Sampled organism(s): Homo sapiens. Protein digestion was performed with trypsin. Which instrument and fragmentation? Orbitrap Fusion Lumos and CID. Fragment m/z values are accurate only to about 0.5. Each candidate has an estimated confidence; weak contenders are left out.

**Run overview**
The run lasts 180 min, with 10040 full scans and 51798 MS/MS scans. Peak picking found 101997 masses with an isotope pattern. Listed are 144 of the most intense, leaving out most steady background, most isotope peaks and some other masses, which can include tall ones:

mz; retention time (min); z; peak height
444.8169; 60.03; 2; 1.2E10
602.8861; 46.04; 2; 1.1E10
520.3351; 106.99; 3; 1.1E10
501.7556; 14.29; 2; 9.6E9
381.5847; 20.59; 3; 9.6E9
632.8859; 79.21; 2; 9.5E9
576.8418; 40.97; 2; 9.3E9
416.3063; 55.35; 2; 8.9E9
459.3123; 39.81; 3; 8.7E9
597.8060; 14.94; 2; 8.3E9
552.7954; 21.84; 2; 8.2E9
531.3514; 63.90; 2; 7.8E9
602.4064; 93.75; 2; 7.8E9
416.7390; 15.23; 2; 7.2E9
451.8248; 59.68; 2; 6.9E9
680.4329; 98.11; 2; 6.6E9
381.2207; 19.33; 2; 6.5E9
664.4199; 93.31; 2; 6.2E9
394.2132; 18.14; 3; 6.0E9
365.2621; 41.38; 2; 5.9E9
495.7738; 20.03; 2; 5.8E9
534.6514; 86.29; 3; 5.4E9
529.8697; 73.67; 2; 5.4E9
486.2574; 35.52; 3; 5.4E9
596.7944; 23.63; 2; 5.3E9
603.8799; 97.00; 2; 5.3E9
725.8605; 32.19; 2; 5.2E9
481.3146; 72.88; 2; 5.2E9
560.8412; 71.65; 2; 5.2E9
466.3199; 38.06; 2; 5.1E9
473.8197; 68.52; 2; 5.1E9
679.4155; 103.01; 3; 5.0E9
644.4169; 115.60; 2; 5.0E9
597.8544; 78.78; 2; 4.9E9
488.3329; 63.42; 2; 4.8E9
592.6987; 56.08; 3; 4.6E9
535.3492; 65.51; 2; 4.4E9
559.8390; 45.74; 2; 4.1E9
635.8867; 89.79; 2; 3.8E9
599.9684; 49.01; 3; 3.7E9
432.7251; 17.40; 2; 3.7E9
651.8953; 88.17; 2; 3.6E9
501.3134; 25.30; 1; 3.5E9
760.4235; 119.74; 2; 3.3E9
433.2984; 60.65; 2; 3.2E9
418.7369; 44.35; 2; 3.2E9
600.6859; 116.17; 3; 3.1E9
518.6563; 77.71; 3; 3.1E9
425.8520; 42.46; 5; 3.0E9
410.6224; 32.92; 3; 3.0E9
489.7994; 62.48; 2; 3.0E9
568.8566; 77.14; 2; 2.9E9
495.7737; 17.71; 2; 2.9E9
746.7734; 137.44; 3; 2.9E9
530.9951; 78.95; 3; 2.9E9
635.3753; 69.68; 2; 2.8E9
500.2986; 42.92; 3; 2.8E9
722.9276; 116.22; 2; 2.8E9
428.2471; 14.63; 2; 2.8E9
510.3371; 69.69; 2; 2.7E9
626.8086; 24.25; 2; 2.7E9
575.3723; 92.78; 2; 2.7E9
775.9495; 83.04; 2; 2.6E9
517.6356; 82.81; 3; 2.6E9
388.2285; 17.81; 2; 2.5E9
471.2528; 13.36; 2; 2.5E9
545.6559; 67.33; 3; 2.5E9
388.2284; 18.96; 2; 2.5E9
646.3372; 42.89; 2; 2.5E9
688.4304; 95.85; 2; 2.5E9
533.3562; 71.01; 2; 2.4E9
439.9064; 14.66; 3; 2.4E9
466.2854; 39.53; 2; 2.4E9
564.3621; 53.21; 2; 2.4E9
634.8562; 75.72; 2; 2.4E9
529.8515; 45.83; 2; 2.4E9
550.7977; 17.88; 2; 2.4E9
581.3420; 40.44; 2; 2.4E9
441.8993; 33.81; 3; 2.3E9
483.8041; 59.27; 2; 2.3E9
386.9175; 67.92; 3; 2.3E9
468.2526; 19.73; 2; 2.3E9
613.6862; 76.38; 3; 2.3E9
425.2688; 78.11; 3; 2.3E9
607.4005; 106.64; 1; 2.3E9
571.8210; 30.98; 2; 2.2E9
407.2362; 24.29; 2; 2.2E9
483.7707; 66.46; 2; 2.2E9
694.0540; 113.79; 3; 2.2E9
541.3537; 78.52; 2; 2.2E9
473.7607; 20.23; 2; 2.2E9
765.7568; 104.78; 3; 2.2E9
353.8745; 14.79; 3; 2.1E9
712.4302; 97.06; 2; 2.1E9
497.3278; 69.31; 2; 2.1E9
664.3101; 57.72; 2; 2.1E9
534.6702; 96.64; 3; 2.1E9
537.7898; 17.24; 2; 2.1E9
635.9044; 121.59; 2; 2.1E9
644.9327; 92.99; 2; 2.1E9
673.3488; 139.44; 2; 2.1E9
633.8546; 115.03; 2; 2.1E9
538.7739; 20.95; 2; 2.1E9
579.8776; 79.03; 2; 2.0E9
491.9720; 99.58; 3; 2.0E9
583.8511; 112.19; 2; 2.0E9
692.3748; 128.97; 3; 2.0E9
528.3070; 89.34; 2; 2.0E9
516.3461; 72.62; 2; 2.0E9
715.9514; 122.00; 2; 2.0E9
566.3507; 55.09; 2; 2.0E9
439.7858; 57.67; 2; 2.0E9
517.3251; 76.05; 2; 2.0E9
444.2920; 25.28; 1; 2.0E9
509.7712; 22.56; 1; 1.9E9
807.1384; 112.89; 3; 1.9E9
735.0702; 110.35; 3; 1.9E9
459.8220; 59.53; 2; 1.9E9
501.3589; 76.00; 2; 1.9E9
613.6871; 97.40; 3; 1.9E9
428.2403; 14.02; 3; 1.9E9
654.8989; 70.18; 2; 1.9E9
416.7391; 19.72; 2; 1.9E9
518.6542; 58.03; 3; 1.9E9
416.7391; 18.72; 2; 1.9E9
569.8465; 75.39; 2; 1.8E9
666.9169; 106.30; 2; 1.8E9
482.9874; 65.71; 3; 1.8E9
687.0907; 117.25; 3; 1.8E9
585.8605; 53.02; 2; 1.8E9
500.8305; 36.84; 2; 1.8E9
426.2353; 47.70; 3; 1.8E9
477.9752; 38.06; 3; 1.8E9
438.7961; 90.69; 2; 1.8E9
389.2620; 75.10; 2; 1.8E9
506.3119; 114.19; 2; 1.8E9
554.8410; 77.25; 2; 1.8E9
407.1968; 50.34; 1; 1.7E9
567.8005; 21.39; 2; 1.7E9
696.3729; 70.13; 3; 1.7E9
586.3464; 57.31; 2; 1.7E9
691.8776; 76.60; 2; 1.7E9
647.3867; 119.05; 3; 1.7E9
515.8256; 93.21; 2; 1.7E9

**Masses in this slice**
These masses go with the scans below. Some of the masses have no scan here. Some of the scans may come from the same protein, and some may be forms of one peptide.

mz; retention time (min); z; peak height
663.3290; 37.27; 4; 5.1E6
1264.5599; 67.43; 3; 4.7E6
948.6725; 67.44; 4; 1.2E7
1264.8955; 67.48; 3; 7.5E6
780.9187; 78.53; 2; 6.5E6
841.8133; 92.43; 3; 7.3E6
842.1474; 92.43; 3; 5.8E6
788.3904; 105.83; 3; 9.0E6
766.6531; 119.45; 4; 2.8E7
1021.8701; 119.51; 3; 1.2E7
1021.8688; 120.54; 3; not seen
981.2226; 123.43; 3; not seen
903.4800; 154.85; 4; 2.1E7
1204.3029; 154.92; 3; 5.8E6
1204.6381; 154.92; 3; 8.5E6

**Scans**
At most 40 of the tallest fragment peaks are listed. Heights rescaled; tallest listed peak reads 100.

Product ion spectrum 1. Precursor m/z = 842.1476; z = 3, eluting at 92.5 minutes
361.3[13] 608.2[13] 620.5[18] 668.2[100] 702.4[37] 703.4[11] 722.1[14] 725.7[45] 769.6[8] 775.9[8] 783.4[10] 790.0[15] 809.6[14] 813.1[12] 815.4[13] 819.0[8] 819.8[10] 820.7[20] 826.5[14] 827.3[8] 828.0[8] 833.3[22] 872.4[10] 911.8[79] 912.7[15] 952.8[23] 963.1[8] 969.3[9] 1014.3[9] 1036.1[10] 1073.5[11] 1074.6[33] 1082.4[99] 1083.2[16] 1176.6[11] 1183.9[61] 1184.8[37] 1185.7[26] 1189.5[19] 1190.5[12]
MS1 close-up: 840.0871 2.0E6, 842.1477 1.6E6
Peptide: [TMT6plex]-MPEDGLSDDK[TMT6plex]K[TMT6plex]PFK[TMT6plex] with an M+1 precursor - 99%
Protein: Caldesmon (CALD1, Q05682)
Peaks accounted for:
| m/z | ion |
|---|---|
| 361.3 | b1 |
| 608.2 | y10³⁺ |
| 620.5 | y3 |
| 668.2 | y5²⁺ or b12³⁺ |
| 702.4 | b4 |
| 703.4 | b4 M+1 |
| 725.7 | y6²⁺ |
| 783.4 | y7²⁺ |
| 826.5 | y8²⁺ |
| 872.4 | b6 |
| 911.8 | y10²⁺ |
| 952.8 | b11²⁺ |
| 969.3 | y11²⁺ |
| 1074.6 | b13²⁺ or b8 |
| 1082.4 | y13²⁺ |
| 1189.5 | b9 |
| 1190.5 | b9 M+1 |

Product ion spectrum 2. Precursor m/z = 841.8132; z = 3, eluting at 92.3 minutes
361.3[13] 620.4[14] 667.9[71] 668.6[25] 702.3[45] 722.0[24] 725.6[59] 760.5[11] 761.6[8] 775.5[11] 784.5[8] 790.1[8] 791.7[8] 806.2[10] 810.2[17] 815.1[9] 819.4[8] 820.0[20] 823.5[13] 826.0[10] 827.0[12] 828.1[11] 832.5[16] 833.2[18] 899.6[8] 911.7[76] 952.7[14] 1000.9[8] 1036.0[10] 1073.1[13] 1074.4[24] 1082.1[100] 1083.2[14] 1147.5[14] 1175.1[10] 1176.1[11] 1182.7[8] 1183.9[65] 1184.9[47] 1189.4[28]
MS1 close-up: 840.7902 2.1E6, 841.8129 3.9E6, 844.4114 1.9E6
Peptide: [TMT6plex]-MPEDGLSDDK[TMT6plex]K[TMT6plex]PFK[TMT6plex] - 90%
Protein: Caldesmon (CALD1, Q05682)
Peaks accounted for:
| m/z | ion |
|---|---|
| 361.3 | b1 |
| 620.4 | y3 |
| 667.9 | b12³⁺ or y5²⁺ |
| 702.3 | b4 |
| 722.0 | y13³⁺ |
| 725.6 | y6²⁺ |
| 911.7 | y10²⁺ |
| 952.7 | b11²⁺ |
| 1000.9 | b12²⁺ |
| 1073.1 | y13-H2O²⁺ |
| 1074.4 | b8 |
| 1082.1 | y13²⁺ |
| 1189.4 | b9 |

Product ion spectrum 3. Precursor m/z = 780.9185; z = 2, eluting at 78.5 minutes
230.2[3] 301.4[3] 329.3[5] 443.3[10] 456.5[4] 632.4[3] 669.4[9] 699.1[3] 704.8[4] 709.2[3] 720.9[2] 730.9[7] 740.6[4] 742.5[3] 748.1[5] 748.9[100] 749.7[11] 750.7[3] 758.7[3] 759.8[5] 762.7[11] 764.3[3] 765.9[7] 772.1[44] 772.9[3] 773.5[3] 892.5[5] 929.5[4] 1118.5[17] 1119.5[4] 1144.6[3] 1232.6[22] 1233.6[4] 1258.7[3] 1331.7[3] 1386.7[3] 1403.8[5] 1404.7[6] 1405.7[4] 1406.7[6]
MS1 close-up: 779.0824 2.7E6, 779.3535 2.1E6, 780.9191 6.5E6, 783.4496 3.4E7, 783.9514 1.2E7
Peptide: [TMT6plex]-VNPEIFTNNQR - 99%
Protein: Sciellin (SCEL, O95171)
Peaks accounted for:
| m/z | ion |
|---|---|
| 301.4 | a1 |
| 329.3 | b1 |
| 443.3 | b2 |
| 632.4 | y5 |
| 669.4 | b4 |
| 772.1 | prec-H2O²⁺ |
| 892.5 | y7 |
| 929.5 | b6 |
| 1118.5 | y9 |
| 1119.5 | y9 M+1 |
| 1144.6 | b8 |
| 1232.6 | y10 |
| 1233.6 | y10 M+1 |
| 1258.7 | b9 |
| 1386.7 | b10 |

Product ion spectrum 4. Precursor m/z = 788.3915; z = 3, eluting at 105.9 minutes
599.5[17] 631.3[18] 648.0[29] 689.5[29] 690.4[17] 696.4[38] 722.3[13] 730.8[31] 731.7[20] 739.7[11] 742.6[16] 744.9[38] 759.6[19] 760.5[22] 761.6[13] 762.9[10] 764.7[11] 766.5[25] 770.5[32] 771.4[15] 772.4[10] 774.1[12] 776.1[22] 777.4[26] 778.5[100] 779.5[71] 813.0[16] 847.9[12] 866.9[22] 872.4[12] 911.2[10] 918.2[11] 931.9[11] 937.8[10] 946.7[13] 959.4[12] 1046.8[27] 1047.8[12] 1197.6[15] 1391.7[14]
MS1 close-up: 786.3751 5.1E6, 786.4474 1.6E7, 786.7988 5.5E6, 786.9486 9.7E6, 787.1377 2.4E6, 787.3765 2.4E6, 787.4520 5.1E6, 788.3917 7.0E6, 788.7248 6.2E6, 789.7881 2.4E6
Peptide: [TMT6plex]-QSWFPPPPPGYNASSSTGTR - 90%
Protein: Sciellin (SCEL, O95171)
Peaks accounted for:
| m/z | ion |
|---|---|
| 599.5 | y12²⁺ |
| 631.3 | b3 |
| 648.0 | y13²⁺ |
| 696.4 | y14²⁺ |
| 742.6 | b11²⁺ |
| 744.9 | y15²⁺ |
| 766.5 | y8 |
| 778.5 | b4 |
| 866.9 | y17²⁺ |
| 1197.6 | y12 |
| 1391.7 | y14 |

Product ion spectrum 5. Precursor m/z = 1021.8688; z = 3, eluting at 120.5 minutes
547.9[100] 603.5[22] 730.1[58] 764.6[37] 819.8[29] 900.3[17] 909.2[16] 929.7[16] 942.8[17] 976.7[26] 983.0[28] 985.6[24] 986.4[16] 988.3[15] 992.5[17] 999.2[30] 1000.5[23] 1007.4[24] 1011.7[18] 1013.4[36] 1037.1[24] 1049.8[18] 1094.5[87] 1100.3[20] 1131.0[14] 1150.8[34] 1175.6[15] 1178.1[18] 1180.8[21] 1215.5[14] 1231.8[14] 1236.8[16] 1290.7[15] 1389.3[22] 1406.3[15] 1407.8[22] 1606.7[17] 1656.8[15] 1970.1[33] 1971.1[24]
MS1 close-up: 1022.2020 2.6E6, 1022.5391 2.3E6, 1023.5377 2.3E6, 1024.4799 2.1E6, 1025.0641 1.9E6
Peptide: [TMT6plex]-VPPLQPMGPTC[Carbamidomethyl]PTPAPVPPPEAPSPFR - 90%
Protein: Proline-, glutamic acid- and leucine-rich protein 1 (PELP1, Q8IZL8)
Peaks accounted for:
| m/z | ion |
|---|---|
| 547.9 | y10²⁺ |
| 603.5 | y5 |
| 730.1 | y14²⁺ |
| 764.6 | b5 |
| 900.3 | y8 or y17-H2O²⁺ |
| 909.2 | y17²⁺ |
| 976.7 | b17-H2O²⁺ |
| 985.6 | b17²⁺ |
| 992.5 | b7 |
| 999.2 | y19-H2O²⁺ |
| 1049.8 | b8 |
| 1094.5 | y10 |
| 1131.0 | b20²⁺ |
| 1150.8 | y22²⁺ |
| 1175.6 | y11-H2O |
| 1290.7 | y12 |
| 1407.8 | b11 |
| 1656.8 | y16 |
| 1970.1 | b17 |
| 1971.1 | b17 M+1 |

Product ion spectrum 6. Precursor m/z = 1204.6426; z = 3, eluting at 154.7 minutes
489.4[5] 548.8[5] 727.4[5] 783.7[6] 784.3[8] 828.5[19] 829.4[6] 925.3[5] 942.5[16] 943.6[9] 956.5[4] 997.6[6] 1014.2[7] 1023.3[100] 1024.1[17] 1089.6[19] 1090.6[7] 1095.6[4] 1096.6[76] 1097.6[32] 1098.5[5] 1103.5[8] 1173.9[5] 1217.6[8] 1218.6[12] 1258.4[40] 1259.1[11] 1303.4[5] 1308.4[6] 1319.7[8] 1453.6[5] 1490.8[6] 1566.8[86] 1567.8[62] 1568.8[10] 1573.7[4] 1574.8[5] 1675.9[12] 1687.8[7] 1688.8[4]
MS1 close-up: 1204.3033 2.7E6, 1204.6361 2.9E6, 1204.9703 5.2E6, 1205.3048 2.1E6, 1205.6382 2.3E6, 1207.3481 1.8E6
Peptide: [TMT6plex]-GPNLVESAVPEMIPPTLFGLTEFNPEIQVSR with an M+1 precursor - 90%
Protein: RCC1-like G exchanging factor-like protein (RCC1L, Q96I51)
Peaks accounted for:
| m/z | ion |
|---|---|
| 489.4 | y4 |
| 548.8 | b9²⁺ |
| 727.4 | b12²⁺ |
| 828.5 | y7 |
| 829.4 | y7 M+1 |
| 942.5 | y8 |
| 943.6 | y8 M+1 |
| 997.6 | b8 |
| 1014.2 | y18-H2O²⁺ |
| 1023.3 | y18²⁺ |
| 1089.6 | y9 |
| 1090.6 | y9 M+1 |
| 1096.6 | b9 |
| 1097.6 | b9 M+1 |
| 1218.6 | y10 |
| 1258.4 | y22²⁺ |
| 1319.7 | y11 |
| 1453.6 | b12 |
| 1566.8 | b13 |
| 1567.8 | b13 M+1 |
| 1675.9 | b29²⁺ |

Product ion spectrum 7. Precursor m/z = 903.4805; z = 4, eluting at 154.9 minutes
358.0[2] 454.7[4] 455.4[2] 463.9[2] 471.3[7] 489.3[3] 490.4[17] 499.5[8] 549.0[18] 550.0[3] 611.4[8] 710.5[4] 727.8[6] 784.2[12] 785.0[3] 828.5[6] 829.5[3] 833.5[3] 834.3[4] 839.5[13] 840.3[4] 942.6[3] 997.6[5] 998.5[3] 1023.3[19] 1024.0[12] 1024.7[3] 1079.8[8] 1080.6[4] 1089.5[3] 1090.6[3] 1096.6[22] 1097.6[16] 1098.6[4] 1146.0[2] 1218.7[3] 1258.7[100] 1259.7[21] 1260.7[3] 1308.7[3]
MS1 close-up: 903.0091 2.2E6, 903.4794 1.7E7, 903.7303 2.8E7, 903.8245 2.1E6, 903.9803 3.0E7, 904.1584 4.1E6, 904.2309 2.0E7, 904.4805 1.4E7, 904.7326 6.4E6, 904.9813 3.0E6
Peptide: [TMT6plex]-GPNLVESAVPEMIPPTLFGLTEFNPEIQVSR - 90%
Protein: RCC1-like G exchanging factor-like protein (RCC1L, Q96I51)
Peaks accounted for:
| m/z | ion |
|---|---|
| 471.3 | y4-H2O |
| 489.3 | y4 |
| 499.5 | b8²⁺ |
| 549.0 | b9²⁺ |
| 611.4 | b4 |
| 710.5 | b5 |
| 784.2 | b13²⁺ |
| 828.5 | y7 |
| 829.5 | y7 M+1 |
| 839.5 | b6 |
| 942.6 | y8 |
| 997.6 | b8 |
| 998.5 | b8 M+1 |
| 1023.3 | y18²⁺ |
| 1089.5 | y9 |
| 1090.6 | y9 M+1 |
| 1096.6 | b9 |
| 1097.6 | b9 M+1 |
| 1218.7 | y10 |

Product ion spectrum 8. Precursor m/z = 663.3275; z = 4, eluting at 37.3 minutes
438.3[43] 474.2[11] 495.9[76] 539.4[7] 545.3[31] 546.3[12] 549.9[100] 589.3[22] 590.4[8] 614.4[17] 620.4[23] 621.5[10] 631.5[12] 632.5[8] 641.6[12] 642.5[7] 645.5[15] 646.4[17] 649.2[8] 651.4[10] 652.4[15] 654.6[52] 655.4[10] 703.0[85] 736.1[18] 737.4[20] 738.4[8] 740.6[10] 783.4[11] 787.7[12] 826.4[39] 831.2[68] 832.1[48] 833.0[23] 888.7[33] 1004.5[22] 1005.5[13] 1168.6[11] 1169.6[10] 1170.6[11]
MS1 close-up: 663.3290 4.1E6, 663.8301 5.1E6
Peptide: [TMT6plex]-TDRGTDDSPK[TMT6plex]DSQEDLQER - 99%
Protein: Transcription elongation factor A protein-like 3 (TCEAL3, Q969E4) (or a close relative)
Peaks accounted for:
| m/z | ion |
|---|---|
| 438.3 | b6²⁺ |
| 495.9 | b7²⁺ |
| 539.4 | b8²⁺ |
| 545.3 | y4 |
| 546.3 | y4 M+1 |
| 549.9 | b11³⁺ |
| 703.0 | b15³⁺ |
| 740.6 | b16³⁺ |
| 783.4 | b17³⁺ |
| 787.7 | y11²⁺ |
| 826.4 | b18³⁺ |
| 831.2 | y12²⁺ |
| 888.7 | y13²⁺ |
| 1004.5 | y8 |
| 1005.5 | y8 M+1 |

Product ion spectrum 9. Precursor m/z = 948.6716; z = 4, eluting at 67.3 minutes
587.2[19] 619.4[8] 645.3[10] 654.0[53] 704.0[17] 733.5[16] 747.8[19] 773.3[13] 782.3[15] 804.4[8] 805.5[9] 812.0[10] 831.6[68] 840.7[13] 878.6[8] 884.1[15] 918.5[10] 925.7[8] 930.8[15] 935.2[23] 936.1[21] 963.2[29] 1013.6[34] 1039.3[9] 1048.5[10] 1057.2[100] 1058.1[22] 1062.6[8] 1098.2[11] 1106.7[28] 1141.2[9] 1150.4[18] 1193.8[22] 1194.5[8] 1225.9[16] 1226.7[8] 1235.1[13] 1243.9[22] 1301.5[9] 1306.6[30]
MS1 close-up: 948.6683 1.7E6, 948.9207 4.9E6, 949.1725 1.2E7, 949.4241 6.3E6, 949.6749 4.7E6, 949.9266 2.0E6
Peptide: [TMT6plex]-SETSVANGSQSESSVSTPSASFEPNNTC[Carbamidomethyl]ENSQSR - 90%
Protein: UBX domain-containing protein 4 (UBXN4, Q92575)
Peaks accounted for:
| m/z | ion |
|---|---|
| 654.0 | y11²⁺ |
| 733.5 | b5 |
| 804.4 | b6 |
| 918.5 | b7 |
| 963.2 | y17²⁺ |
| 1013.6 | y18²⁺ |
| 1057.2 | y19²⁺ |
| 1062.6 | b9 |
| 1106.7 | y20²⁺ |
| 1150.4 | y21²⁺ |
| 1193.8 | y22²⁺ |
| 1243.9 | b23²⁺ |
| 1301.5 | y24²⁺ |
| 1306.6 | y11 |

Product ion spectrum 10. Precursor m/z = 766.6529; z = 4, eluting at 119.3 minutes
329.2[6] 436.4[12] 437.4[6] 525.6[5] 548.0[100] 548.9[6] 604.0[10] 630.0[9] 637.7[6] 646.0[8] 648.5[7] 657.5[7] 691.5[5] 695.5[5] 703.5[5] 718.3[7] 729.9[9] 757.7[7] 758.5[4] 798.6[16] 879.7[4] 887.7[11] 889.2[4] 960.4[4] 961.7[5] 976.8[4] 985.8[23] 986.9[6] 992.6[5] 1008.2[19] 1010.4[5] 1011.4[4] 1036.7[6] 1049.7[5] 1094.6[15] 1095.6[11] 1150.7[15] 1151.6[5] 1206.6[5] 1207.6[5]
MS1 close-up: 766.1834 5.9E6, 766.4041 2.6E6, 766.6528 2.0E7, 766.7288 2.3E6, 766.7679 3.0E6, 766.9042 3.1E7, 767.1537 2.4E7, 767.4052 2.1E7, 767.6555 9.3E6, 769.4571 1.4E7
The same neutral mass as scan 5, in a different charge state. Shared peaks include that scan's b7, b8, b17²⁺, y10, y10²⁺, y14²⁺ and y22²⁺.
Peptide: [TMT6plex]-VPPLQPMGPTC[Carbamidomethyl]PTPAPVPPPEAPSPFR - 90%
Protein: Proline-, glutamic acid- and leucine-rich protein 1 (PELP1, Q8IZL8)
Peaks accounted for:
| m/z | ion |
|---|---|
| 329.2 | b1 |
| 548.0 | y10²⁺ |
| 646.0 | y12²⁺ |
| 729.9 | y14²⁺ |
| 887.7 | b15²⁺ |
| 985.8 | b17²⁺ |
| 992.6 | b7 |
| 1008.2 | y19²⁺ |
| 1036.7 | y20²⁺ |
| 1049.7 | b8 |
| 1094.6 | y10 |
| 1095.6 | y10 M+1 |
| 1150.7 | y22²⁺ |

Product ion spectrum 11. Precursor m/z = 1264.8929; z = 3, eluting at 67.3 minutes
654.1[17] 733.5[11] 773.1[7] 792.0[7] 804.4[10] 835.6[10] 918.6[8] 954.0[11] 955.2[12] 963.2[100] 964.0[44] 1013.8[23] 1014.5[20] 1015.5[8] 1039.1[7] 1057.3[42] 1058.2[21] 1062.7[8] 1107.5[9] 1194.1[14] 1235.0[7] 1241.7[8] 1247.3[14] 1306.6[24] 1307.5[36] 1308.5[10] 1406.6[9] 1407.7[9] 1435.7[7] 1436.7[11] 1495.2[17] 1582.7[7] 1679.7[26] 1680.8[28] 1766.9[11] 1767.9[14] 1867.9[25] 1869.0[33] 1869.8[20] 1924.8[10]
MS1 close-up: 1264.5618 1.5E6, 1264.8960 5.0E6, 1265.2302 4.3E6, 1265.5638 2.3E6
Peptide: [TMT6plex]-SETSVANGSQSESSVSTPSASFEPNNTC[Carbamidomethyl]ENSQSR with an M+1 precursor - 35%; or [TMT6plex]-SETSVANGSQSESSVSTPSASFEPNNTC[Carbamidomethyl]EN[Deamidated]SQSR - 10%; or [TMT6plex]-SETSVANGSQSESSVSTPSASFEPNN[Deamidated]TC[Carbamidomethyl]ENSQSR - 10%; or [TMT6plex]-SETSVANGSQSESSVSTPSASFEPN[Deamidated]NTC[Carbamidomethyl]ENSQSR - 10%; or other - 35%
Protein: UBX domain-containing protein 4 (UBXN4, Q92575), if the peptide is right
Peaks accounted for, taking the likeliest candidate:
| m/z | ion |
|---|---|
| 654.1 | y11²⁺ |
| 733.5 | b5 |
| 792.0 | y13²⁺ |
| 804.4 | b6 |
| 835.6 | y14²⁺ |
| 918.6 | b7 |
| 954.0 | y17-H2O²⁺ |
| 963.2 | y17²⁺ |
| 1013.8 | y18²⁺ |
| 1057.3 | y19²⁺ |
| 1306.6 | y11 |
| 1435.7 | y12 |
| 1582.7 | y13 |
| 1679.7 | b15 |
| 1680.8 | b15 M+1 |
| 1766.9 | b16 |
| 1767.9 | b16 M+1 |
| 1867.9 | b17 |
| 1869.0 | b17 M+1 |
| 1924.8 | y17 |

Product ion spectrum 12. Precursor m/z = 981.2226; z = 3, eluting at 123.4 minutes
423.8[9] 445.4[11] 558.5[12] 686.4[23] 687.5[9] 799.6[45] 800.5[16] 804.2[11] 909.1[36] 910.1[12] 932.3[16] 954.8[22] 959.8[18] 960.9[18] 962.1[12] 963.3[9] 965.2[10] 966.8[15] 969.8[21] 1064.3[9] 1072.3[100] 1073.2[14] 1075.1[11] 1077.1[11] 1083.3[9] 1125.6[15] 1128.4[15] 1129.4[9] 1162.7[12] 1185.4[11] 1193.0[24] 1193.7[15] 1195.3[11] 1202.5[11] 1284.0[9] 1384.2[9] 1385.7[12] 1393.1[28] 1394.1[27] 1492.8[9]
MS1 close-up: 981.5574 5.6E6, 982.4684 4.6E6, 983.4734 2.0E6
Peptide: [TMT6plex]-NTIQLPTQPLNSEEWDK[TMT6plex]LK[TMT6plex] - 99%
Protein: Mitochondrial ribonuclease P catalytic subunit (PRORP, O15091)
Peaks accounted for:
| m/z | ion |
|---|---|
| 423.8 | y3²⁺ |
| 445.4 | b2 |
| 558.5 | b3 |
| 686.4 | b4 |
| 687.5 | b4 M+1 |
| 799.6 | b5 |
| 800.5 | b5 M+1 |
| 804.2 | y9²⁺ |
| 909.1 | y11²⁺ |
| 1072.3 | y14²⁺ |
| 1125.6 | b8 |
| 1193.0 | y16²⁺ |
| 1284.0 | b18²⁺ |
| 1492.8 | y8 |

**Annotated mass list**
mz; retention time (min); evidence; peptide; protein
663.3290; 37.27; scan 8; [TMT6plex]-TDRGTDDSPK[TMT6plex]DSQEDLQER; TCEAL3 (or a close relative)
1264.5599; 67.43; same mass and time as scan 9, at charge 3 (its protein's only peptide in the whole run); [TMT6plex]-SETSVANGSQSESSVSTPSASFEPNNTC[Carbamidomethyl]ENSQSR; UBXN4 (rests on one peptide)
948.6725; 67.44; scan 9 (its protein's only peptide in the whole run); [TMT6plex]-SETSVANGSQSESSVSTPSASFEPNNTC[Carbamidomethyl]ENSQSR; UBXN4 (rests on one peptide)
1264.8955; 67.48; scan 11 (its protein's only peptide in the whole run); [TMT6plex]-SETSVANGSQSESSVSTPSASFEPNNTC[Carbamidomethyl]ENSQSR with an M+1 precursor (only a guess); UBXN4, if the peptide is right (rests on one peptide)
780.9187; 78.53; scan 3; [TMT6plex]-VNPEIFTNNQR; SCEL
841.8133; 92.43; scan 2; [TMT6plex]-MPEDGLSDDK[TMT6plex]K[TMT6plex]PFK[TMT6plex]; CALD1
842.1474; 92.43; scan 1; [TMT6plex]-MPEDGLSDDK[TMT6plex]K[TMT6plex]PFK[TMT6plex] with an M+1 precursor; CALD1
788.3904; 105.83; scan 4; [TMT6plex]-QSWFPPPPPGYNASSSTGTR; SCEL
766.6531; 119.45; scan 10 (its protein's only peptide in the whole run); [TMT6plex]-VPPLQPMGPTC[Carbamidomethyl]PTPAPVPPPEAPSPFR; PELP1 (rests on one peptide)
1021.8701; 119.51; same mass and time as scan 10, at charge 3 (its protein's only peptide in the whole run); [TMT6plex]-VPPLQPMGPTC[Carbamidomethyl]PTPAPVPPPEAPSPFR; PELP1 (rests on one peptide)
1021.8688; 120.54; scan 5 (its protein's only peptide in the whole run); [TMT6plex]-VPPLQPMGPTC[Carbamidomethyl]PTPAPVPPPEAPSPFR; PELP1 (rests on one peptide)
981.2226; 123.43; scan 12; [TMT6plex]-NTIQLPTQPLNSEEWDK[TMT6plex]LK[TMT6plex]; PRORP
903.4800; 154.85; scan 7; [TMT6plex]-GPNLVESAVPEMIPPTLFGLTEFNPEIQVSR; RCC1L
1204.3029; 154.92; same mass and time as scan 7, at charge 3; [TMT6plex]-GPNLVESAVPEMIPPTLFGLTEFNPEIQVSR; RCC1L
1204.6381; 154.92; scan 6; [TMT6plex]-GPNLVESAVPEMIPPTLFGLTEFNPEIQVSR with an M+1 precursor; RCC1L

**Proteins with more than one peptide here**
- Scans 3 and 4: 2 peptides of Sciellin (SCEL, O95171). These scans cover residues 161-180 and 494-504 of its 688 residues.